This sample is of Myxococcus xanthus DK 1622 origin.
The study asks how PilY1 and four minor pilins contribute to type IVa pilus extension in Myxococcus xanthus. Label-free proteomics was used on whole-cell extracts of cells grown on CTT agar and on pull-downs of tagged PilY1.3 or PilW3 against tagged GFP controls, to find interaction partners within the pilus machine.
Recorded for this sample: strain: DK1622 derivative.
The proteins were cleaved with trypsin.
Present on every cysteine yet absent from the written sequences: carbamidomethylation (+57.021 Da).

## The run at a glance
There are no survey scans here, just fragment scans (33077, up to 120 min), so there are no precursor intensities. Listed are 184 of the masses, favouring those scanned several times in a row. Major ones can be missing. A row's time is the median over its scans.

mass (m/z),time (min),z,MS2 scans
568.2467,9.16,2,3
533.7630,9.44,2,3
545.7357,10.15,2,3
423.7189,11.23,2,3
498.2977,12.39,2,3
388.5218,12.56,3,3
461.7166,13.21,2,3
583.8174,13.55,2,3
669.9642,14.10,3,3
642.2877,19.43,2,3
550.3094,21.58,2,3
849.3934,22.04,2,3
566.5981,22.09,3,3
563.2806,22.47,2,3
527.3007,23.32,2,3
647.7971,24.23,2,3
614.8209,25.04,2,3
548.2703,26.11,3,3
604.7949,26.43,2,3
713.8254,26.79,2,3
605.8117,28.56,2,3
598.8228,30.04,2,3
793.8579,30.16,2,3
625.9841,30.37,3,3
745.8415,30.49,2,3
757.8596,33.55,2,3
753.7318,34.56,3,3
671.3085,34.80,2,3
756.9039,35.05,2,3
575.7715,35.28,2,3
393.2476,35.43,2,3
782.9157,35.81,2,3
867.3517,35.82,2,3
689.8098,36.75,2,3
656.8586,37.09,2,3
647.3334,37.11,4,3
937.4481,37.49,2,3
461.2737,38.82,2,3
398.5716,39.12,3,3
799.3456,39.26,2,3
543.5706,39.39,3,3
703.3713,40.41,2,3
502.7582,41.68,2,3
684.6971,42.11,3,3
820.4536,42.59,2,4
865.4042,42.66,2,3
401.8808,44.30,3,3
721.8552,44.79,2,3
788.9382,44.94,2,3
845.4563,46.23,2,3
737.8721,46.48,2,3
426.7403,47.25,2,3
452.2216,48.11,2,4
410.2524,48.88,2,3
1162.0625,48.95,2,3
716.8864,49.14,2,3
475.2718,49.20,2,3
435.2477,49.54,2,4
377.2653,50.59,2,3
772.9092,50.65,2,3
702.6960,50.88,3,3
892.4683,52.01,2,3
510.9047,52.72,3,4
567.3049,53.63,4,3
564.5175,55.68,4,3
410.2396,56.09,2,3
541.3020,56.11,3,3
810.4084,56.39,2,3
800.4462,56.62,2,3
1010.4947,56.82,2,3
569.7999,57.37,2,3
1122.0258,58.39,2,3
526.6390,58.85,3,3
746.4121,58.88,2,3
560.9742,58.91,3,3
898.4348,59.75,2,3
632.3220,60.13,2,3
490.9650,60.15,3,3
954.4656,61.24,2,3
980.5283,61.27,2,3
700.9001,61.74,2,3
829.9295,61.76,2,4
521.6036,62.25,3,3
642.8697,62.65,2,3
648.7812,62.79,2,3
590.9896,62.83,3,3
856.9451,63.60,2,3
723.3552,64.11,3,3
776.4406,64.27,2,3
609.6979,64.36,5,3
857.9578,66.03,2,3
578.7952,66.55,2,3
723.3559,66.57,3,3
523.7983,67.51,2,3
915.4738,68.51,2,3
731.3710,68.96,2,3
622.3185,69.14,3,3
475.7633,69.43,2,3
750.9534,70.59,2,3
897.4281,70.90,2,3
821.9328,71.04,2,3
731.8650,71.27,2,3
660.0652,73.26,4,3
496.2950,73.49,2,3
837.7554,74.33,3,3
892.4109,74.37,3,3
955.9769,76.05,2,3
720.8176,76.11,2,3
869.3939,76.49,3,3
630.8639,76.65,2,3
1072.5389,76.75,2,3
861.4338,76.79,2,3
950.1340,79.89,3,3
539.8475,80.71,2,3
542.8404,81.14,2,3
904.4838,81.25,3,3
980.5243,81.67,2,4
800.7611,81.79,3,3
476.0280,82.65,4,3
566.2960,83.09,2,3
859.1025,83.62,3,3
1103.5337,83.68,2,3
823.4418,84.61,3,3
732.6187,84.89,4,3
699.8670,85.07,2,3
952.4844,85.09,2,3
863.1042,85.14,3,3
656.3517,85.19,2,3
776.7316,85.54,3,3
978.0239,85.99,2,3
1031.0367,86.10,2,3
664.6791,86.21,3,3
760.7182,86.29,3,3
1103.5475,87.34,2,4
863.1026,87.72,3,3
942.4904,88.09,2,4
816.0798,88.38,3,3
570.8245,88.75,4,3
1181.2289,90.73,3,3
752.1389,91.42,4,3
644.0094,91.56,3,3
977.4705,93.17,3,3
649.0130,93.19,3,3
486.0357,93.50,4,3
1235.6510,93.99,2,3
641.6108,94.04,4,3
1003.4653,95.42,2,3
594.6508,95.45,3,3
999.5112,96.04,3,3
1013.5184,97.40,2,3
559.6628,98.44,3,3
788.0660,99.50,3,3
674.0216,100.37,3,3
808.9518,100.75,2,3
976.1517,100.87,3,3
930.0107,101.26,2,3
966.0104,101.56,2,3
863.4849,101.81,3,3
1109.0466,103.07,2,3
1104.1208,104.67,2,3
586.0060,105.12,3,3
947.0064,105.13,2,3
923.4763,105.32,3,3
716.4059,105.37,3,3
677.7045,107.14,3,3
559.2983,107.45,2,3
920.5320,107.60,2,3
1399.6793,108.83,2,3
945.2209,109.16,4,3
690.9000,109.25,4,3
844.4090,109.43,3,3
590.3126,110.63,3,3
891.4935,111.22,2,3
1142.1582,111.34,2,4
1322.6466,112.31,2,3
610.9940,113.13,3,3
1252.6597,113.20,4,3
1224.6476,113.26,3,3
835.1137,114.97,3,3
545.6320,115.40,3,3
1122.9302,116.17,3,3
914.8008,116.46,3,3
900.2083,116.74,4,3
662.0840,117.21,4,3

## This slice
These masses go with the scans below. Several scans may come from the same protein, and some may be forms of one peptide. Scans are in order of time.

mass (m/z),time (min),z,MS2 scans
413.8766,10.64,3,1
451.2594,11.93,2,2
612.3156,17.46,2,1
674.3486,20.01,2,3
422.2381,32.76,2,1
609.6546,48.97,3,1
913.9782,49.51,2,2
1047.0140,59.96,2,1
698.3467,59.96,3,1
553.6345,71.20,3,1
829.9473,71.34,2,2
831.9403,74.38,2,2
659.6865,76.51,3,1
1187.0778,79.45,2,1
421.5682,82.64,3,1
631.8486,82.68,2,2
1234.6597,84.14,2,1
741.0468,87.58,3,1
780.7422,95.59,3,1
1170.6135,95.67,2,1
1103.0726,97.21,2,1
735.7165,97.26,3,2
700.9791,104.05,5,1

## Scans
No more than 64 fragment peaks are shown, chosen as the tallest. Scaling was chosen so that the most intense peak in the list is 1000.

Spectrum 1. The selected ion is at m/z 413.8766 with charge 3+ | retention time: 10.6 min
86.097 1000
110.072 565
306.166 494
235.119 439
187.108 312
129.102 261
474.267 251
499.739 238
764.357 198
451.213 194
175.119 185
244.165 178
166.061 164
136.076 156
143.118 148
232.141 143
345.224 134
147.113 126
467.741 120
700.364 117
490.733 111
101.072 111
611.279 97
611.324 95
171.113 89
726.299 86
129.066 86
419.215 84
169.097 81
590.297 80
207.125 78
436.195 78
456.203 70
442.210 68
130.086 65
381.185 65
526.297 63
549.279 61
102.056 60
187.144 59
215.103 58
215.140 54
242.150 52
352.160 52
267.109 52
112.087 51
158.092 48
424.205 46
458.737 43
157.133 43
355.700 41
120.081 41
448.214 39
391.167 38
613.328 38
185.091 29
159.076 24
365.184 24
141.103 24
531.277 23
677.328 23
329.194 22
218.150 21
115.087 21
Peak assignments: 86.097 [Imm-L/I]; 101.072 [a2]; 110.072 [Imm-H]; 129.066 [b2]; 129.102 [y1-H2O]; 130.086 [y1-NH3]; 147.113 [y1]; 218.150 [y2]; 242.150 [b3]; 365.184 [y3]; 419.215 [y8-CH4SO^2]; 442.210 [y8-H2O^2]; 451.213 [y8^2]; 467.741 [y9-CH4SO^2]; 490.733 [y9-H2O^2]; 499.739 [y9^2]; 526.297 [y5-CH4SO]; 590.297 [y5]; 613.328 [y6-CH4SO]; 677.328 [y6]; 700.364 [y7-CH4SO]; 764.357 [y7]
Peptide call: AGIPHSSPQM(ox)AK - firm, 99%

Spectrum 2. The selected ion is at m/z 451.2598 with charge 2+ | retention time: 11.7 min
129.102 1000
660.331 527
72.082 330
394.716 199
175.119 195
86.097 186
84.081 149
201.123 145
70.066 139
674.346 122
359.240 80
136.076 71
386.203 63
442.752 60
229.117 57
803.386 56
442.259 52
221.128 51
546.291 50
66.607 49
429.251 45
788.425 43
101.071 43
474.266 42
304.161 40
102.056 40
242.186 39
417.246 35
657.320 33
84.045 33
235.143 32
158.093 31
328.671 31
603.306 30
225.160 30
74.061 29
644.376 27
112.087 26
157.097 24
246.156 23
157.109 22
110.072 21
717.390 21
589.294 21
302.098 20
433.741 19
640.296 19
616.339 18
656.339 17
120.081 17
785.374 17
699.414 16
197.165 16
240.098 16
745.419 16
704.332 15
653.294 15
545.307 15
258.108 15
Peak assignments: 84.045 [Imm-E-H2O]; 84.081 [Imm-K-NH3]; 86.097 [Imm-L/I]; 102.056 [Imm-E]; 112.087 [Imm-R-NH3]; 157.109 [y1-H2O]; 158.093 [y1-NH3]; 175.119 [y1]; 225.160 [b2-NH3]; 242.186 [b2]; 246.156 [y2]; 302.098 [internal GED]; 359.240 [y3]; 386.203 [y7-NH3^2]; 394.716 [y7^2]; 474.266 [y4]; 603.306 [y5]; 660.331 [y6]; 788.425 [y7]
Peptide call: LKGEDLAR - firm, 99%
Likely also present: VEQELER/2 at m/z 451.73, with 229.117 [b2]; 304.161 [y2]; 417.246 [y3]; 546.291 [y4]; 674.346 [y5]; 803.386 [y6]

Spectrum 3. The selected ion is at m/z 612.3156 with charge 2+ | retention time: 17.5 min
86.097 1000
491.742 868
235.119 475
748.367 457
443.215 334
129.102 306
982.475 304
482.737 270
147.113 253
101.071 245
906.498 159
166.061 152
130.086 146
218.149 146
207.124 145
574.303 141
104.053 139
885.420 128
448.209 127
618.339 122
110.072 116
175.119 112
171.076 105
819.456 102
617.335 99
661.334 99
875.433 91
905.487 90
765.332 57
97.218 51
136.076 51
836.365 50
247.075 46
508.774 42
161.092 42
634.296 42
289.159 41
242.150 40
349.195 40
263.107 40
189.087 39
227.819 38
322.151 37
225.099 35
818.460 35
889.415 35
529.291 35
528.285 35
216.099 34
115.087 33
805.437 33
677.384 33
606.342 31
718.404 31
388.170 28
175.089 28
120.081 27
Relative to scan 1, this peptide measures about 15.99 Da lighter. The peaks in common include scan 1's b3, y1 and y2. Shifted by that mass, divided by the ion's charge: that scan's y3 to 349.195, y5 to 574.303, y6 to 661.334, y7 to 748.367, y8^2 to 443.215.
Peak assignments: 86.097 [Imm-L/I]; 101.071 [a2]; 104.053 [Imm-M]; 110.072 [Imm-H]; 129.102 [y1-H2O]; 130.086 [y1-NH3]; 147.113 [y1]; 207.124 [internal PH-CO]; 218.149 [y2]; 225.099 [internal HS]; 235.119 [internal PH]; 242.150 [b3]; 322.151 [internal PHS]; 349.195 [y3]; 443.215 [y8^2]; 482.737 [y9-H2O^2]; 491.742 [y9^2]; 574.303 [y5]; 634.296 [internal PHSSPQ]; 661.334 [y6]; 748.367 [y7]; 875.433 [b9]; 885.420 [y8]; 982.475 [y9]
Peptide call: AGIPHSSPQMAK - firm, 99%

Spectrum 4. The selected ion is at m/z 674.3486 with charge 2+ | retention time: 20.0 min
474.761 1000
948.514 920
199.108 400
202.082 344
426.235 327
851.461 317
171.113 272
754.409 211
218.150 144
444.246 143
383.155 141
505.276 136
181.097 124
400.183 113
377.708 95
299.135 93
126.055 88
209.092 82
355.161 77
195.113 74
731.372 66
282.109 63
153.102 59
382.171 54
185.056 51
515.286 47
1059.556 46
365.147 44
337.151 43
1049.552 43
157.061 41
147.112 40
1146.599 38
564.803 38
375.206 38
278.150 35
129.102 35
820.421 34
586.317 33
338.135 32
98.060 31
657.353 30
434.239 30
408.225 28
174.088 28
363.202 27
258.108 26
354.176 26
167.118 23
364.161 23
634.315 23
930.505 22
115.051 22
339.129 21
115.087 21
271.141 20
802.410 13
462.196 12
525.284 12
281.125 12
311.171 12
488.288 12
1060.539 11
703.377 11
Peak assignments: 129.102 [y1-H2O]; 147.112 [y1]; 167.118 [internal PP-CO]; 171.113 [internal PT-CO]; 174.088 [a2]; 181.097 [internal PT-H2O]; 185.056 [b2-NH3]; 195.113 [internal PP]; 199.108 [internal PT]; 202.082 [b2]; 218.150 [y2]; 271.141 [a3]; 281.125 [b3-H2O]; 282.109 [b3-NH3]; 299.135 [b3]; 311.171 [internal PAAA]; 363.202 [internal PPPA]; 377.708 [y8^2]; 382.171 [b4-H2O]; 383.155 [b4-NH3]; 400.183 [b4]; 408.225 [internal PPAAA]; 426.235 [y9^2]; 434.239 [internal PPPAA]; 444.246 [y4]; 474.761 [y10^2]; 505.276 [internal PPPAAA]; 515.286 [y5]; 525.284 [y11^2]; 564.803 [y12-H2O^2]; 586.317 [y6]; 657.353 [y7]; 754.409 [y8]; 851.461 [y9]; 930.505 [y10-H2O]; 948.514 [y10]; 1049.552 [y11]
Peptide call: SNPTPPPAAAPEAK - firm, 99%

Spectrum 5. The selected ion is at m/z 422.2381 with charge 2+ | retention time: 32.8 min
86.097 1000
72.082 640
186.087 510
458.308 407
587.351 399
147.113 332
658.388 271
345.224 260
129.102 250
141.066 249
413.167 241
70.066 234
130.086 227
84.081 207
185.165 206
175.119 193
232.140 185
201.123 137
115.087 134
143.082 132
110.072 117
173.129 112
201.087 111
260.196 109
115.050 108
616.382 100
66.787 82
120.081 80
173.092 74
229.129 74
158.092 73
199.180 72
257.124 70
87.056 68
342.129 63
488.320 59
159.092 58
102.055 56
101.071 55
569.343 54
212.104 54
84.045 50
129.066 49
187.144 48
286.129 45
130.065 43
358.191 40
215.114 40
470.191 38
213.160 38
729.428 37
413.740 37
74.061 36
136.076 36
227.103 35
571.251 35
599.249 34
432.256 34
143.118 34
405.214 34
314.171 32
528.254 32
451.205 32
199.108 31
Peak assignments: 84.045 [Imm-E-H2O]; 86.097 [Imm-L/I]; 87.056 [a2]; 101.071 [internal GA-CO]; 102.055 [Imm-E]; 115.050 [b2]; 115.087 [internal AA-CO]; 129.066 [internal GA]; 143.082 [internal AA]; 158.092 [a3]; 173.092 [internal AE-CO]; 175.119 [y1]; 186.087 [b3]; 201.087 [internal AE]; 215.114 [y2-NH3]; 229.129 [a4]; 232.140 [y2]; 257.124 [b4]; 314.171 [internal AEL]; 345.224 [y3]; 458.308 [y4]; 569.343 [y5-H2O]; 587.351 [y5]; 658.388 [y6]; 729.428 [y7]
Peptide call: GGAAELLGR - firm, 99%

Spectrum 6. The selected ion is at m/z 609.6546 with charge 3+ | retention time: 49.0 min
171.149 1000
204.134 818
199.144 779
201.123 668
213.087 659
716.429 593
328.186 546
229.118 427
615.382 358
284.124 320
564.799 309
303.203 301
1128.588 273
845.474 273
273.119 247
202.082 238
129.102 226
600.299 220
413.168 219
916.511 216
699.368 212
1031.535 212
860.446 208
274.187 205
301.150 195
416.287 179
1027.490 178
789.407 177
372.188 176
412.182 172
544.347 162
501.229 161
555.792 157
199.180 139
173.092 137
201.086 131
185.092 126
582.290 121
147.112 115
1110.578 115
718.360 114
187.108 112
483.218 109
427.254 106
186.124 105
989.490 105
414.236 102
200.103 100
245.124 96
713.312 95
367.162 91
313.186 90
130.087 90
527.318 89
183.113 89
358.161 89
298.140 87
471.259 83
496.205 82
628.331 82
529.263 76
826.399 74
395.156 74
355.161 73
Peak assignments: 129.102 [y1-H2O]; 130.087 [y1-NH3]; 147.112 [y1]; 171.149 [a2]; 173.092 [internal TA]; 185.092 [internal PD-CO]; 186.124 [y2-H2O]; 187.108 [y2-NH3]; 199.144 [b2]; 200.103 [internal AQ]; 201.086 [internal AE]; 201.123 [internal VE-CO]; 202.082 [internal SGG]; 204.134 [y2]; 213.087 [internal PD]; 229.118 [internal VE]; 273.119 [internal SGGA]; 284.124 [internal APD]; 301.150 [internal TAQ]; 303.203 [y3]; 313.186 [internal AQL]; 328.186 [b3]; 355.161 [internal APDA]; 413.168 [internal PDAE]; 414.236 [y8-H2O^2]; 416.287 [y4]; 427.254 [b4]; 527.318 [y5-NH3]; 544.347 [y5]; 555.792 [y11-H2O^2]; 564.799 [y11^2]; 615.382 [y6]; 628.331 [b7]; 699.368 [b8]; 716.429 [y7]; 845.474 [y8]; 916.511 [y9]; 1031.535 [y10]; 1110.578 [y11-H2O]; 1128.588 [y11]
Peptide call: VVEVSGGAPDAETAQLVGK - firm, 99%

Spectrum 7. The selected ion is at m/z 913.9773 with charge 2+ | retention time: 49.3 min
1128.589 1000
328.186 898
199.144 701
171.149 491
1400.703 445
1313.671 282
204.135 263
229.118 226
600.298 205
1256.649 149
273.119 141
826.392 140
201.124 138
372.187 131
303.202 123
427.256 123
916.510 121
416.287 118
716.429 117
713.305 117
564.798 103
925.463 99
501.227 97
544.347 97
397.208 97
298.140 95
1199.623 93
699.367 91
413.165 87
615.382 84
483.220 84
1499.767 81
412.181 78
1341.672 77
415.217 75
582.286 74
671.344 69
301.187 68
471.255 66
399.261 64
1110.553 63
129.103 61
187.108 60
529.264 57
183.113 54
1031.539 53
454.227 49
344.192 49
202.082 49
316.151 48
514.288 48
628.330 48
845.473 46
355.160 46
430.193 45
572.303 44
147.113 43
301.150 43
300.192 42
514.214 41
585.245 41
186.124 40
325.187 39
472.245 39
Same neutral mass as scan 6, in a different charge state and at about the same time. Shared peaks include scan 6's y5, y6, y7, y8, y9, y10, y11 and y11^2.
Peak assignments: 129.103 [y1-H2O]; 147.113 [y1]; 171.149 [a2]; 186.124 [y2-H2O]; 187.108 [y2-NH3]; 199.144 [b2]; 201.124 [internal VE-CO]; 202.082 [internal SGG]; 204.135 [y2]; 229.118 [internal VE]; 273.119 [internal SGGA]; 298.140 [internal EVS-H2O]; 300.192 [a3]; 301.150 [internal TAQ]; 303.202 [y3]; 316.151 [internal EVS]; 328.186 [b3]; 355.160 [internal APDA]; 399.261 [y4-NH3]; 413.165 [internal PDAE]; 415.217 [internal VEVS]; 416.287 [y4]; 427.256 [b4]; 430.193 [internal ETAQ]; 514.214 [internal PDAET]; 514.288 [b5]; 544.347 [y5]; 564.798 [y11^2]; 615.382 [y6]; 628.330 [b7]; 699.367 [b8]; 716.429 [y7]; 845.473 [y8]; 916.510 [y9]; 1031.539 [y10]; 1128.589 [y11]; 1199.623 [y12]; 1256.649 [y13]; 1313.671 [y14]; 1400.703 [y15]; 1499.767 [y16]
Peptide call: VVEVSGGAPDAETAQLVGK - firm, 99%

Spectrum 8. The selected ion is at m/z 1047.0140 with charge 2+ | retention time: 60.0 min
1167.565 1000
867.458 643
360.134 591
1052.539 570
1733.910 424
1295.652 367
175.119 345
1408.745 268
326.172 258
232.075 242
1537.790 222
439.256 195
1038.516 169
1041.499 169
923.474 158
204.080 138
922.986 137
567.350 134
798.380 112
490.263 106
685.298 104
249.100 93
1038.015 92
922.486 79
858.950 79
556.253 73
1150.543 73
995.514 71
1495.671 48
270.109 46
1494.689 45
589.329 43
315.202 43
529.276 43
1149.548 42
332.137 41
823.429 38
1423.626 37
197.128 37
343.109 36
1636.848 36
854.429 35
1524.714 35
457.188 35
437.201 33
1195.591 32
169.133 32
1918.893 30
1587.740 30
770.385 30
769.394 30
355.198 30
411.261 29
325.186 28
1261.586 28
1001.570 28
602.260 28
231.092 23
Peak assignments: 169.133 [internal PV-CO]; 175.119 [y1]; 197.128 [internal PV]; 204.080 [a2]; 232.075 [b2]; 325.186 [internal QPV]; 326.172 [internal PVE]; 332.137 [a3]; 343.109 [b3-NH3]; 360.134 [b3]; 439.256 [internal PVEL]; 457.188 [b4]; 490.263 [y4]; 556.253 [b5]; 567.350 [internal PVELK]; 589.329 [y5]; 685.298 [b6]; 769.394 [y14^2]; 770.385 [a7]; 798.380 [b7]; 823.429 [y7]; 858.950 [y16-NH3^2]; 867.458 [y16^2]; 922.486 [y17-H2O^2]; 922.986 [y17-NH3^2]; 995.514 [y9]; 1038.015 [parent-H2O^2]; 1038.516 [parent-NH3^2]; 1041.499 [b9]; 1052.539 [y10]; 1149.548 [y11-H2O]; 1150.543 [y11-NH3]; 1167.565 [y11]; 1295.652 [y12]; 1408.745 [y13]; 1537.790 [y14]; 1636.848 [y15]; 1733.910 [y16]; 1918.893 [b18]
Peptide call: CAQPVELKDGATSFVSLDR - good, 90%

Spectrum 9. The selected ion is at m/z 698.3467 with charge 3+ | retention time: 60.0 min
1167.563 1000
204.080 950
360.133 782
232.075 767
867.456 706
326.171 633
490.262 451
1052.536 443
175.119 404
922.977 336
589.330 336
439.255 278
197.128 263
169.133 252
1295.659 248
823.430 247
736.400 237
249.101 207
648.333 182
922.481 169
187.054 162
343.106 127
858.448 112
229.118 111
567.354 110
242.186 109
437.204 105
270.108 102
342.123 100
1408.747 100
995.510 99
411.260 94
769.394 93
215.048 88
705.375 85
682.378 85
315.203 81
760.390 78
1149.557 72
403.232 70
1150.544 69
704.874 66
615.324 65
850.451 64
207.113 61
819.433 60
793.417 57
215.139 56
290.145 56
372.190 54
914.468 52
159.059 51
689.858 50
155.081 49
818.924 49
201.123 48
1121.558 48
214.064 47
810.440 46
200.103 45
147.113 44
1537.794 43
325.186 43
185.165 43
The same neutral mass as scan 8, at another charge and at about the same time. The peaks in common include scan 8's y9, y10, y11, y12, y13, y14, y14^2 and y16^2.
Peak assignments: 169.133 [internal PV-CO]; 175.119 [y1]; 197.128 [internal PV]; 200.103 [internal AQ]; 201.123 [internal SL]; 204.080 [a2]; 214.064 [b2-H2O]; 229.118 [internal VE]; 232.075 [b2]; 242.186 [internal LK]; 290.145 [y2]; 325.186 [internal QPV]; 326.171 [internal PVE]; 342.123 [b3-H2O]; 343.106 [b3-NH3]; 360.133 [b3]; 372.190 [internal KDGA]; 403.232 [y3]; 439.255 [internal PVEL]; 490.262 [y4]; 589.330 [y5]; 648.333 [y12^2]; 682.378 [internal PVELKD]; 704.874 [y13^2]; 705.375 [y13^2+i]; 736.400 [y6]; 760.390 [y14-H2O^2]; 769.394 [y14^2]; 818.924 [y15^2]; 823.430 [y7]; 858.448 [y16-H2O^2]; 867.456 [y16^2]; 922.481 [y17-H2O^2]; 922.977 [y17-NH3^2]; 995.510 [y9]; 1052.536 [y10]; 1149.557 [y11-H2O]; 1150.544 [y11-NH3]; 1167.563 [y11]; 1295.659 [y12]; 1408.747 [y13]; 1537.794 [y14]
Peptide call: CAQPVELKDGATSFVSLDR - firm, 99%

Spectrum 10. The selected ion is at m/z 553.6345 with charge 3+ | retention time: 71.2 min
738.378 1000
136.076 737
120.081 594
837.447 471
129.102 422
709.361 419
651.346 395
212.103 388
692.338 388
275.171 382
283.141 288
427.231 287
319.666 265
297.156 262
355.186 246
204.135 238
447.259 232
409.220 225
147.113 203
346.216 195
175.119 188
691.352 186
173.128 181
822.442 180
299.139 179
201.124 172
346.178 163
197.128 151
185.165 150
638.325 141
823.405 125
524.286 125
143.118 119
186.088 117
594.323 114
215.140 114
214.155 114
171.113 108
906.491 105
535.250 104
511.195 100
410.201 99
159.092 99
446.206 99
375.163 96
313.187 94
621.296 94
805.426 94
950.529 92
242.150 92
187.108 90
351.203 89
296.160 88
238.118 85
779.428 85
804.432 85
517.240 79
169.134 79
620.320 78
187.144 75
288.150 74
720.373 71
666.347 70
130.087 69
Peak assignments: 120.081 [Imm-F]; 129.102 [y1-H2O]; 130.087 [y1-NH3]; 147.113 [y1]; 186.088 [internal AN]; 187.108 [y2-NH3]; 204.135 [y2]; 212.103 [internal NP]; 214.155 [a2]; 242.150 [b2]; 275.171 [y3]; 283.141 [internal ANP]; 296.160 [b3-NH3]; 313.187 [b3]; 409.220 [b4-H2O]; 410.201 [b4-NH3]; 427.231 [b4]; 447.259 [y5]; 524.286 [b5]; 594.323 [y6]; 620.320 [b6-H2O]; 621.296 [b6-NH3]; 638.325 [b6]; 651.346 [y7]; 691.352 [b7-H2O]; 692.338 [b7-NH3]; 709.361 [b7]; 720.373 [y8-H2O]; 738.378 [y8]; 804.432 [b8-H2O]; 805.426 [b8-NH3]; 822.442 [b8]; 837.447 [y9]; 950.529 [y10]
Peptide call: QLANPNALVSGFTAAGK - firm, 99%

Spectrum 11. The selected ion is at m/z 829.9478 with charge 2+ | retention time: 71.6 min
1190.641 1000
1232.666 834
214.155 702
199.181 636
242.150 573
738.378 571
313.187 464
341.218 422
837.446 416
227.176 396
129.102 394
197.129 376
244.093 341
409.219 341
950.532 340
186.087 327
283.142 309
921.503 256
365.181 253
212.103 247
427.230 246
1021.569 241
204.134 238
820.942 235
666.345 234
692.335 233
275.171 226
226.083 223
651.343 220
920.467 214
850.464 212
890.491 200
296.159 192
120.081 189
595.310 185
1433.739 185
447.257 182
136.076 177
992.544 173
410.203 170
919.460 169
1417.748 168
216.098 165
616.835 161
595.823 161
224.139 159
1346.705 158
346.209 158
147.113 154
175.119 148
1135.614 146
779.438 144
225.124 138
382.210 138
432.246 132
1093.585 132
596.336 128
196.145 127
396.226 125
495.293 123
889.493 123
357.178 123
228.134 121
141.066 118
Same neutral mass as scan 10, at another charge and at about the same time. Recurring here: scan 10's y1, y2, y3, y5, y7, y8, y9 and y10.
Peak assignments: 120.081 [Imm-F]; 129.102 [y1-H2O]; 147.113 [y1]; 186.087 [internal AN]; 204.134 [y2]; 212.103 [internal NP]; 214.155 [a2]; 224.139 [b2-H2O]; 225.124 [b2-NH3]; 242.150 [b2]; 275.171 [y3]; 283.142 [internal ANP]; 296.159 [b3-NH3]; 313.187 [b3]; 346.209 [y4]; 396.226 [internal LANP]; 409.219 [b4-H2O]; 410.203 [b4-NH3]; 427.230 [b4]; 447.257 [y5]; 495.293 [internal PNALV]; 616.835 [y13^2]; 651.343 [y7]; 692.335 [b7-NH3]; 738.378 [y8]; 820.942 [parent-H2O^2]; 837.446 [y9]; 950.532 [y10]; 1021.569 [y11]; 1135.614 [y12]; 1232.666 [y13]; 1346.705 [y14]; 1417.748 [y15]
Peptide call: QLANPNALVSGFTAAGK - firm, 99%

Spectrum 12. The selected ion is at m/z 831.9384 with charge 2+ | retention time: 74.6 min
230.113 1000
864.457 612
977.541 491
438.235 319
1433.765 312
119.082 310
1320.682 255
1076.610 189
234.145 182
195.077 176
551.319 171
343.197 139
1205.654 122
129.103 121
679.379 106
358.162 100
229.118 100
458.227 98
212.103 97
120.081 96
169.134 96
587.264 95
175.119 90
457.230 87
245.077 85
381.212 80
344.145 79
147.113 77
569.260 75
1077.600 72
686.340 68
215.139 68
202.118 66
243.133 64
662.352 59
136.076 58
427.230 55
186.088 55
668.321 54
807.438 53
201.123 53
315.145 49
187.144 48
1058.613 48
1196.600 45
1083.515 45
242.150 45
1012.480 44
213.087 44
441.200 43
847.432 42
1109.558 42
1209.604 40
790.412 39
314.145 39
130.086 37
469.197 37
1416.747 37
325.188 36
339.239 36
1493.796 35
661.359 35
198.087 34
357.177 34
Peak assignments: 120.081 [Imm-F]; 129.103 [y1-H2O]; 130.086 [y1-NH3]; 147.113 [y1]; 186.088 [internal GQ]; 201.123 [internal LD-CO]; 202.118 [a2]; 212.103 [b2-H2O]; 213.087 [b2-NH3]; 229.118 [internal LD]; 230.113 [b2]; 234.145 [y2]; 242.150 [internal QL]; 245.077 [internal DE]; 314.145 [internal GQQ]; 325.188 [b3-H2O]; 343.197 [b3]; 344.145 [internal DEV]; 357.177 [internal QLD]; 358.162 [internal LDE]; 381.212 [y3]; 427.230 [internal LGQQ]; 438.235 [y4]; 441.200 [b4-NH3]; 457.230 [internal LDEV]; 458.227 [b4]; 551.319 [y5]; 569.260 [b5-H2O]; 587.264 [b5]; 662.352 [y6-NH3]; 668.321 [b6-H2O]; 679.379 [y6]; 686.340 [b6]; 790.412 [y7-NH3]; 807.438 [y7]; 847.432 [y8-NH3]; 864.457 [y8]; 977.541 [y9]; 1076.610 [y10]; 1205.654 [y11]; 1320.682 [y12]; 1416.747 [y13-NH3]; 1433.765 [y13]
Peptide call: TQLDEVLGQQIGFSK - firm, 99%

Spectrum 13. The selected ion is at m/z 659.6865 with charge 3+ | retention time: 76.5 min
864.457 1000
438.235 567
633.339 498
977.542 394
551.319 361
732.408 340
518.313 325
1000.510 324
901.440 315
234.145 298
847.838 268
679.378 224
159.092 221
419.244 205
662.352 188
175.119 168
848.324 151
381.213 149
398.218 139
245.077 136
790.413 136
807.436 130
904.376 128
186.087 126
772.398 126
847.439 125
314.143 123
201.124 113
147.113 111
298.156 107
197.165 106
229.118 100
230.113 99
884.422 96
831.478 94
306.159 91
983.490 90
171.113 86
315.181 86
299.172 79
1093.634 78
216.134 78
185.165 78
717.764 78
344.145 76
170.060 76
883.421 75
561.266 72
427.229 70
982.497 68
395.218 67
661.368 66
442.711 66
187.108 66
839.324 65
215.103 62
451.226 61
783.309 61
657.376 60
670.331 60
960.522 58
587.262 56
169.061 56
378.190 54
Against scan 12, the neutral mass is about 314.18 Da heavier. Shared peaks include that scan's y2, y3, y4, y5, y6, y7, y8 and y9. Shifted by that mass: scan 12's b3 to 657.376 (b5 here), b4 to 772.398 (b6 here), b5 to 901.440 (b7 here), b6 to 1000.510 (b8 here).
Peak assignments: 147.113 [y1]; 159.092 [Imm-W]; 171.113 [internal LG]; 186.087 [internal GQ]; 201.124 [internal LD-CO]; 216.134 [y2-H2O]; 229.118 [internal LD]; 230.113 [internal TQ]; 234.145 [y2]; 245.077 [internal DE]; 298.156 [b2-NH3]; 299.172 [internal LGQ]; 315.181 [b2]; 344.145 [internal DEV]; 378.190 [b6-NH3^2]; 381.213 [y3]; 395.218 [y7-H2O^2]; 398.218 [b3-H2O]; 427.229 [internal LGQQ]; 438.235 [y4]; 442.711 [b7-NH3^2]; 451.226 [b7^2]; 551.319 [y5]; 657.376 [b5]; 661.368 [y6-H2O]; 662.352 [y6-NH3]; 679.378 [y6]; 772.398 [b6]; 790.413 [y7-NH3]; 807.436 [y7]; 847.439 [y8-NH3]; 864.457 [y8]; 884.422 [b7-NH3]; 901.440 [b7]; 960.522 [y9-NH3]; 977.542 [y9]; 982.497 [b8-H2O]; 983.490 [b8-NH3]; 1000.510 [b8]
Peptide call: WKTQLDEVLGQQIGFSK - firm, 99%

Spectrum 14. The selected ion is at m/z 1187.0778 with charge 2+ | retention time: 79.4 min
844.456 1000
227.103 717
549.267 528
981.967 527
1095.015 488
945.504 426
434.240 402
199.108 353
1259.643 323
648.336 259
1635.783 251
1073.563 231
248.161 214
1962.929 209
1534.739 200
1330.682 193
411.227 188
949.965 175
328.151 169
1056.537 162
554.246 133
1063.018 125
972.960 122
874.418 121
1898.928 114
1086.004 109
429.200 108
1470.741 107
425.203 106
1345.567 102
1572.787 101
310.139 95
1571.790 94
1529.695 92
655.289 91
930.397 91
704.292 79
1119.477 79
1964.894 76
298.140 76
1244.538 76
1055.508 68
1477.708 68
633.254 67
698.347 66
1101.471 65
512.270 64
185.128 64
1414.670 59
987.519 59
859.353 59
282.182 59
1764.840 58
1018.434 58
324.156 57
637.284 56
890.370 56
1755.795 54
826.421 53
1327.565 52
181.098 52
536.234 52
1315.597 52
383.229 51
Peak assignments: 181.098 [internal PT-H2O]; 185.128 [b2]; 199.108 [internal PT]; 227.103 [internal PE]; 248.161 [y2]; 282.182 [b3]; 298.140 [internal APE]; 310.139 [internal EPT-H2O]; 324.156 [internal PEP]; 328.151 [internal EPT]; 383.229 [a4]; 411.227 [b4]; 425.203 [internal PEPT]; 429.200 [internal PTET]; 434.240 [y3]; 549.267 [y4]; 554.246 [internal PEPTE]; 633.254 [internal PTETGM(ox)]; 648.336 [y5]; 655.289 [internal PEPTET]; 698.347 [internal PVVDWT]; 844.456 [y7]; 945.504 [y8]; 949.965 [y17-CH4SO^2]; 972.960 [y17-H2O^2]; 981.967 [y17^2]; 1056.537 [y9-NH3]; 1063.018 [y19-CH4SO^2]; 1073.563 [y9]; 1086.004 [y19-H2O^2]; 1095.015 [y19^2]; 1259.643 [y10]; 1330.682 [y11]; 1470.741 [y13-CH4SO]; 1477.708 [y12]; 1529.695 [b14]; 1534.739 [y13]; 1571.790 [y14-CH4SO]; 1572.787 [y14-CH4SO+i]; 1635.783 [y14]; 1764.840 [y15]; 1898.928 [y17-CH4SO]; 1962.929 [y17]
Peptide call: LAPEPTETGM(ox)AWQTPVVDWTK - firm, 99%

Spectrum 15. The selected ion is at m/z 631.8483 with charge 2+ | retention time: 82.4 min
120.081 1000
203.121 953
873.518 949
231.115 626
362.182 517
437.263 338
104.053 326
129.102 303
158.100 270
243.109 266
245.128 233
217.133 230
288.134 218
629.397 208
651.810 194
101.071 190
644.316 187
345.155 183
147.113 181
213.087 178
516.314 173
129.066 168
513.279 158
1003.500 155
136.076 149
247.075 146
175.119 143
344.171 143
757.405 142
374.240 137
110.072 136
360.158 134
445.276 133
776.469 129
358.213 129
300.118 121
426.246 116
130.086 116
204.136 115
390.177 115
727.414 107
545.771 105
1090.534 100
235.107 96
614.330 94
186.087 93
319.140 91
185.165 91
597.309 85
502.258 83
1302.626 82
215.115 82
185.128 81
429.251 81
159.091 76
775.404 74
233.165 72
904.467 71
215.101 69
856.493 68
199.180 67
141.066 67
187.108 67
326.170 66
Peak assignments: 101.071 [a2]; 120.081 [Imm-F]; 129.066 [b2]; 129.102 [y1-H2O]; 130.086 [y1-NH3]; 147.113 [y1]; 186.087 [b3]; 215.115 [a4]; 243.109 [b4]; 358.213 [internal PFL]; 362.182 [a5]; 374.240 [y3]; 390.177 [b5]; 429.251 [internal PFLA]; 437.263 [y8^2]; 445.276 [y4]; 516.314 [y5]; 614.330 [internal PFLAAN]; 629.397 [y6]; 776.469 [y7]; 856.493 [y8-NH3]; 873.518 [y8]; 1003.500 [b11]
Peptide call: GAGGFPFLAANLK - firm, 99%

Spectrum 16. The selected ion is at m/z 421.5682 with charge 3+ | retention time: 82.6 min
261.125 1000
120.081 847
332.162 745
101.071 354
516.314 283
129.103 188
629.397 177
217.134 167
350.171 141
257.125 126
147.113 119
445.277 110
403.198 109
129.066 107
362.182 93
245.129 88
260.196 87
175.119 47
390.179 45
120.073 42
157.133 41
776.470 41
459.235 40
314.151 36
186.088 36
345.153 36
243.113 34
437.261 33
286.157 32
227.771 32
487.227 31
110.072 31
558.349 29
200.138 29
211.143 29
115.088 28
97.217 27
Same neutral mass as scan 15, in a different charge state and at about the same time. The peaks in common include scan 15's b4, b5, y1, y4, y5, y6, y7 and y8^2.
Peak assignments: 101.071 [a2]; 120.081 [Imm-F]; 129.066 [b2]; 129.103 [y1-H2O]; 147.113 [y1]; 186.088 [b3]; 217.134 [internal FP-CO]; 243.113 [b4]; 245.129 [internal FP]; 257.125 [internal AAN]; 260.196 [y2]; 362.182 [a5]; 390.179 [b5]; 437.261 [y8^2]; 445.277 [y4]; 459.235 [a6]; 487.227 [b6]; 516.314 [y5]; 629.397 [y6]; 776.470 [y7]
Peptide call: GAGGFPFLAANLK - firm, 99%

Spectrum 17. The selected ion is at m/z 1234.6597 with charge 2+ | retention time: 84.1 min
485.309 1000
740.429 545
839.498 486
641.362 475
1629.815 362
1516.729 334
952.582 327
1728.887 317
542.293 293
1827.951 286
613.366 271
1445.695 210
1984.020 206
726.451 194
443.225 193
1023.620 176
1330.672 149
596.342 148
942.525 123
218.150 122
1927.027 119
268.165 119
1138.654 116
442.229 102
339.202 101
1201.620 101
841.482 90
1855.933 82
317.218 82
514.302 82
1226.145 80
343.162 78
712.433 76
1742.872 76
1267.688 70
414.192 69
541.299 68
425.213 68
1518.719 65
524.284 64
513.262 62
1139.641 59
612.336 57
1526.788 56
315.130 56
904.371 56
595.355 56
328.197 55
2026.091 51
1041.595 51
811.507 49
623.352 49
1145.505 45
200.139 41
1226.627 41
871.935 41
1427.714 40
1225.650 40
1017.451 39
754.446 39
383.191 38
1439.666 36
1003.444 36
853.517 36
Peak assignments: 200.139 [b2]; 218.150 [y2]; 268.165 [internal PAV]; 315.130 [internal AGAD]; 317.218 [y3]; 328.197 [b4]; 339.202 [internal LQP]; 343.162 [internal GADV]; 425.213 [b5-H2O]; 443.225 [b5]; 485.309 [y5]; 514.302 [a6]; 524.284 [b6-H2O]; 542.293 [b6]; 596.342 [y6-NH3]; 613.366 [y6]; 623.352 [b7-H2O]; 641.362 [b7]; 712.433 [a8]; 726.451 [y7]; 740.429 [b8]; 811.507 [a9]; 839.498 [b9]; 841.482 [y8]; 871.935 [b17^2]; 942.525 [y9]; 952.582 [b10]; 1023.620 [b11]; 1041.595 [y10]; 1138.654 [b12]; 1201.620 [y11]; 1225.650 [parent-H2O^2]; 1226.145 [parent-NH3^2]; 1267.688 [b13]; 1330.672 [y12]; 1427.714 [b14]; 1445.695 [y13]; 1516.729 [y14]; 1526.788 [b15]; 1629.815 [y15]; 1728.887 [y16]; 1742.872 [b17]; 1827.951 [y17]; 1855.933 [b18]; 1927.027 [y18]; 1984.020 [b19]; 2026.091 [y19]
Peptide call: KAGADVVVVLADECVTDLQPAVAK - firm, 99%

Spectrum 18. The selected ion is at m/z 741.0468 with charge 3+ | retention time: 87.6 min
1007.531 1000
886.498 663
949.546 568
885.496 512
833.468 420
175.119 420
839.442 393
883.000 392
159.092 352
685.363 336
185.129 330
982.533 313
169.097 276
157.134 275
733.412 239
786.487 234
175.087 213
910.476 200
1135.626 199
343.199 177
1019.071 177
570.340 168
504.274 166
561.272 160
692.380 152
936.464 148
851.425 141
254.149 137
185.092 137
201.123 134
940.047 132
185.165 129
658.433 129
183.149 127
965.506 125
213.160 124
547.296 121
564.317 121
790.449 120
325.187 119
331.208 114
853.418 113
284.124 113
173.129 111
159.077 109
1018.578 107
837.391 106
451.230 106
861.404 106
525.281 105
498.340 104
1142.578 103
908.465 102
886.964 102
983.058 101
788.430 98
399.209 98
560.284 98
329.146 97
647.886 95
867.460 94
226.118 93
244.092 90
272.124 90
Peak assignments: 175.119 [y1]; 226.118 [y3^2]; 244.092 [internal AGD]; 284.124 [internal DPA]; 325.187 [b3-H2O]; 343.199 [b3]; 451.230 [y3]; 504.274 [y8^2]; 525.281 [b11-H2O^2]; 547.296 [y4-NH3]; 564.317 [y4]; 692.380 [y5]; 839.442 [y6]; 867.460 [b9]; 910.476 [y7]; 1007.531 [y8]
Peptide call: VKDPALAGDLSM(ox)PAFQIFER - good, 90%

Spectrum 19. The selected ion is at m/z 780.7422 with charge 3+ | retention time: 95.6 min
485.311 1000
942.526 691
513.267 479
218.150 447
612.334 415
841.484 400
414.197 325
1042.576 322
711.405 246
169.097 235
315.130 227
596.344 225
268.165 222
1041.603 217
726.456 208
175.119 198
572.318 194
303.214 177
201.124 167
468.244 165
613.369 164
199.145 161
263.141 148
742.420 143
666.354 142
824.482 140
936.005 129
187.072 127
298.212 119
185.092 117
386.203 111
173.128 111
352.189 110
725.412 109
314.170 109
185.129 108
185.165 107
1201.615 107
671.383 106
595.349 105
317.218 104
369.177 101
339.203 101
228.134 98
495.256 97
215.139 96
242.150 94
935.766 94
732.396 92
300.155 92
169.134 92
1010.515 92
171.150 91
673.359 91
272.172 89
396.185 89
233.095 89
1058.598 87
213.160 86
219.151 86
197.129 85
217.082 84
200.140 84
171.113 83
Relative to scan 17, the neutral mass is about 128.10 Da lighter. The peaks in common include scan 17's y3, y5, y6, y7, y8, y9, y10 and y11. Shifted by that mass: that scan's b5 to 315.130 (b4 here), b6 to 414.197 (b5 here), b7 to 513.267 (b6 here), b8 to 612.334 (b7 here), b9 to 711.405 (b8 here).
Peak assignments: 169.097 [internal PA]; 171.113 [internal AV]; 171.150 [internal VV-CO]; 185.129 [internal LA]; 185.165 [internal VL-CO]; 187.072 [internal AD]; 199.145 [internal VV]; 200.140 [y2-H2O]; 201.124 [y2-NH3]; 213.160 [internal VL]; 217.082 [internal TD]; 218.150 [y2]; 242.150 [internal LQ]; 268.165 [internal PAV]; 298.212 [internal VVV]; 300.155 [internal LAD]; 314.170 [internal DVV]; 315.130 [b4]; 317.218 [y3]; 339.203 [internal LQP]; 386.203 [a5]; 396.185 [b5-H2O]; 414.197 [b5]; 485.311 [y5]; 495.256 [b6-H2O]; 513.267 [b6]; 596.344 [y6-NH3]; 612.334 [b7]; 613.369 [y6]; 711.405 [b8]; 726.456 [y7]; 824.482 [b9]; 841.484 [y8]; 942.526 [y9]; 1041.603 [y10]; 1201.615 [y11]
Peptide call: AGADVVVVLADECVTDLQPAVAK - firm, 99%

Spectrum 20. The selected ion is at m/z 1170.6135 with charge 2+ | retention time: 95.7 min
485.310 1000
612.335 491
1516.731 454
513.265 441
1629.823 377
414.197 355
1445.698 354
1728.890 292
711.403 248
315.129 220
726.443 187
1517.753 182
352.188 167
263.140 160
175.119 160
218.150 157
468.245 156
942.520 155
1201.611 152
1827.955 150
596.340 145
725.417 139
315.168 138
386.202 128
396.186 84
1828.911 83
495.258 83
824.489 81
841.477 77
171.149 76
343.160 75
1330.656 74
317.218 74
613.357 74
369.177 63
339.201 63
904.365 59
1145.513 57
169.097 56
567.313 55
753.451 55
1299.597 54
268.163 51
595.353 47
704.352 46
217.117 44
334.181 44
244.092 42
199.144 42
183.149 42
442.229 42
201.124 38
Same neutral mass as scan 19, in a different charge state and at about the same time. Shared peaks include that scan's y2, y3, y5, y6, y7, y8, y9 and y11.
Peak assignments: 169.097 [internal PA]; 171.149 [internal VV-CO]; 199.144 [internal VV]; 201.124 [y2-NH3]; 218.150 [y2]; 244.092 [internal GAD]; 268.163 [internal PAV]; 315.129 [b4]; 317.218 [y3]; 339.201 [internal LQP]; 343.160 [internal GADV]; 386.202 [a5]; 396.186 [b5-H2O]; 414.197 [b5]; 485.310 [y5]; 495.258 [b6-H2O]; 513.265 [b6]; 596.340 [y6-NH3]; 612.335 [b7]; 613.357 [y6]; 711.403 [b8]; 726.443 [y7]; 824.489 [b9]; 841.477 [y8]; 942.520 [y9]; 1201.611 [y11]; 1330.656 [y12]; 1445.698 [y13]; 1516.731 [y14]; 1629.823 [y15]; 1728.890 [y16]; 1827.955 [y17]
Peptide call: AGADVVVVLADECVTDLQPAVAK - firm, 99%

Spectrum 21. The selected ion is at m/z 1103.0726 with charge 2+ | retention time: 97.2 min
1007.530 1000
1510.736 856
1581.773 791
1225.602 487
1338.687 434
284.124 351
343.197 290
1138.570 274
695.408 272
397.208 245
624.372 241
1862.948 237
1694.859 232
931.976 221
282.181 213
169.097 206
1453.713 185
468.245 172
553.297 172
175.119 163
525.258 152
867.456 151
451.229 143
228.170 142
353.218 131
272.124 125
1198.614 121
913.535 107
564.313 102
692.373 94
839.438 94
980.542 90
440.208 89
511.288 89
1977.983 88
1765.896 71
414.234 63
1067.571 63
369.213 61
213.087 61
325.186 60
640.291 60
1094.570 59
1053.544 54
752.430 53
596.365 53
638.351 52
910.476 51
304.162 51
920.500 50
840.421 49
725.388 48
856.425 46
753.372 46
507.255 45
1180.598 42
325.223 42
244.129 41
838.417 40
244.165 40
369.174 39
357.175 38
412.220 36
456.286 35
Compared with scan 18, the neutral mass is about 15.99 Da lighter. Shared peaks include scan 18's b9, y1, y3, y4, y5, y6, y7 and y8.
Peak assignments: 169.097 [internal PA]; 175.119 [y1]; 213.087 [internal DP]; 228.170 [b2]; 244.129 [internal KD]; 282.181 [internal PAL]; 284.124 [internal DPA]; 304.162 [y2]; 325.186 [b3-H2O]; 343.197 [b3]; 353.218 [internal PALA]; 357.175 [internal LAGD]; 397.208 [internal DPAL]; 412.220 [internal KDPA]; 451.229 [y3]; 511.288 [b5]; 564.313 [y4]; 624.372 [b6]; 692.373 [y5]; 695.408 [b7]; 752.430 [b8]; 839.438 [y6]; 867.456 [b9]; 910.476 [y7]; 931.976 [y17^2]; 980.542 [b10]; 1007.530 [y8]; 1053.544 [y19^2]; 1067.571 [b11]; 1138.570 [y9]; 1180.598 [b12-H2O]; 1198.614 [b12]; 1225.602 [y10]; 1338.687 [y11]; 1453.713 [y12]; 1510.736 [y13]; 1581.773 [y14]; 1694.859 [y15]; 1765.896 [y16]; 1862.948 [y17]; 1977.983 [y18]
Peptide call: VKDPALAGDLSMPAFQIFER - firm, 99%

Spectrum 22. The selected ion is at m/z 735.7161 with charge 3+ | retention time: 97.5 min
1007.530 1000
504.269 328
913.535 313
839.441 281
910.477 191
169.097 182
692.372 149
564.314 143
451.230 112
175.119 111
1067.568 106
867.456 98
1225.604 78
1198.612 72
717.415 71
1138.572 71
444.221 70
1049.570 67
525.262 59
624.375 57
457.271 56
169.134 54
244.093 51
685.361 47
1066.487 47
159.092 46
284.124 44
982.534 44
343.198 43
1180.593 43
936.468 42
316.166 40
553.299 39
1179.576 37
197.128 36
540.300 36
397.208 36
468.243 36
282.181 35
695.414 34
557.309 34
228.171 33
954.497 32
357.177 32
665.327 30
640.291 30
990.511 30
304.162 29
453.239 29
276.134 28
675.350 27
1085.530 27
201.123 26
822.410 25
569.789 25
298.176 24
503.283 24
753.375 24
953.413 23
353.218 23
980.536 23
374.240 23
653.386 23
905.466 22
Same neutral mass as scan 21, in a different charge state and at about the same time. The peaks in common include scan 21's y3, y4, y5, y6, y7, y8, y9 and y10.
Peak assignments: 169.097 [internal PA]; 175.119 [y1]; 201.123 [internal LS]; 228.171 [b2]; 244.093 [internal AGD]; 276.134 [internal FQ]; 282.181 [internal PAL]; 284.124 [internal DPA]; 304.162 [y2]; 316.166 [internal PAF]; 343.198 [b3]; 353.218 [internal PALA]; 357.177 [internal LAGD]; 397.208 [internal DPAL]; 444.221 [internal PAFQ]; 451.230 [y3]; 504.269 [y8^2]; 557.309 [internal PAFQI]; 564.314 [y4]; 569.789 [y9^2]; 624.375 [b6]; 675.350 [y5-NH3]; 692.372 [y5]; 695.414 [b7]; 822.410 [y6-NH3]; 839.441 [y6]; 867.456 [b9]; 910.477 [y7]; 980.536 [b10]; 990.511 [y8-NH3]; 1007.530 [y8]; 1049.570 [b11-H2O]; 1067.568 [b11]; 1138.572 [y9]; 1180.593 [b12-H2O]; 1198.612 [b12]; 1225.604 [y10]
Peptide call: VKDPALAGDLSMPAFQIFER - firm, 99%

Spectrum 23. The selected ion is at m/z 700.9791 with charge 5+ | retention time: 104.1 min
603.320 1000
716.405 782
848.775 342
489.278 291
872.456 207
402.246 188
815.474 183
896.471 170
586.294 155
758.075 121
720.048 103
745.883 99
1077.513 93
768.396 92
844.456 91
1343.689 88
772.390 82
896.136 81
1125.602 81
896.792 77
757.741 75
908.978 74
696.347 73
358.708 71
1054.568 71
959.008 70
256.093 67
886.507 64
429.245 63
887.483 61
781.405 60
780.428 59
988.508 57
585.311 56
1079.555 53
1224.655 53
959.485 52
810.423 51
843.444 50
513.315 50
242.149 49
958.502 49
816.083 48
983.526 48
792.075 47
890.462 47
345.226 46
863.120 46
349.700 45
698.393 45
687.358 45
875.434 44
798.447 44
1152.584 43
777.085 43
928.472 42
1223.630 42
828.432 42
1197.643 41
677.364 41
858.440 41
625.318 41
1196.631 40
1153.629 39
Peak assignments: 242.149 [b3]; 345.226 [y3]; 349.700 [y7-H2O^2]; 358.708 [y7^2]; 402.246 [y4]; 489.278 [y5]; 585.311 [y6-H2O]; 586.294 [y6-NH3]; 603.320 [y6]; 696.347 [b13^2]; 698.393 [y7-H2O]; 716.405 [y7]; 720.048 [b21^3]; 745.883 [b14^2]; 757.741 [b22^3]; 758.075 [b22^3+i]; 772.390 [b15-H2O^2]; 781.405 [b15^2]; 798.447 [y8-NH3]; 815.474 [y8]; 848.775 [b25^3]; 872.456 [b26^3]; 875.434 [b9]; 886.507 [y9]; 896.136 [b27^3]; 896.471 [b27^3+i]; 1054.568 [y11-H2O]; 1077.513 [b11]; 1343.689 [b27^2]
Peptide call: AGIPHSSPQMAKWVAGAVRNVLGTDAAVLNSGGIR - good, 95%

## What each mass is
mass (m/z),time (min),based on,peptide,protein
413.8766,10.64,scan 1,AGIPHSSPQM(ox)AK,5'-nucleotidase family protein (Q1D9I3)
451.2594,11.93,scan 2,LKGEDLAR,5'-nucleotidase family protein (Q1D9I3)
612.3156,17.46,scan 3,AGIPHSSPQMAK,5'-nucleotidase family protein (Q1D9I3)
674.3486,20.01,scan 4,SNPTPPPAAAPEAK,5'-nucleotidase family protein (Q1D9I3)
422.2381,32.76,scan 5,GGAAELLGR,5'-nucleotidase family protein (Q1D9I3)
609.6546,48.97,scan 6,VVEVSGGAPDAETAQLVGK,5'-nucleotidase family protein (Q1D9I3)
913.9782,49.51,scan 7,VVEVSGGAPDAETAQLVGK,5'-nucleotidase family protein (Q1D9I3)
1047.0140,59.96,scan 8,CAQPVELKDGATSFVSLDR,5'-nucleotidase family protein (Q1D9I3)
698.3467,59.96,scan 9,CAQPVELKDGATSFVSLDR,5'-nucleotidase family protein (Q1D9I3)
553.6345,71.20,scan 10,QLANPNALVSGFTAAGK,5'-nucleotidase family protein (Q1D9I3)
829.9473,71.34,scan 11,QLANPNALVSGFTAAGK,5'-nucleotidase family protein (Q1D9I3)
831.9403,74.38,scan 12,TQLDEVLGQQIGFSK,5'-nucleotidase family protein (Q1D9I3)
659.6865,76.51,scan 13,WKTQLDEVLGQQIGFSK,5'-nucleotidase family protein (Q1D9I3)
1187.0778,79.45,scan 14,LAPEPTETGM(ox)AWQTPVVDWTK,5'-nucleotidase family protein (Q1D9I3)
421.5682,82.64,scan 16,GAGGFPFLAANLK,5'-nucleotidase family protein (Q1D9I3)
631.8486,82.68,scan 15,GAGGFPFLAANLK,5'-nucleotidase family protein (Q1D9I3)
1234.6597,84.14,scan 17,KAGADVVVVLADECVTDLQPAVAK,5'-nucleotidase family protein (Q1D9I3)
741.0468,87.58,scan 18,VKDPALAGDLSM(ox)PAFQIFER,5'-nucleotidase family protein (Q1D9I3)
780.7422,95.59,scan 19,AGADVVVVLADECVTDLQPAVAK,5'-nucleotidase family protein (Q1D9I3)
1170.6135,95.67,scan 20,AGADVVVVLADECVTDLQPAVAK,5'-nucleotidase family protein (Q1D9I3)
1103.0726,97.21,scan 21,VKDPALAGDLSMPAFQIFER,5'-nucleotidase family protein (Q1D9I3)
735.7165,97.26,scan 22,VKDPALAGDLSMPAFQIFER,5'-nucleotidase family protein (Q1D9I3)
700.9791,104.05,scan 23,AGIPHSSPQMAKWVAGAVRNVLGTDAAVLNSGGIR,5'-nucleotidase family protein (Q1D9I3)

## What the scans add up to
- Scans 1, 2, 3, 4, 5, 6, 7, 8, 9, 10, 11, 12, 13, 14, 15, 16, 17, 18, 19, 20, 21, 22 and 23: 15 peptides of 5'-nucleotidase family protein (MXAN_2470, Q1D9I3). These scans cover residues 32-45, 72-80, 158-190, 235-258, 272-290, 319-389, 417-441 and 478-498 of its 513 residues.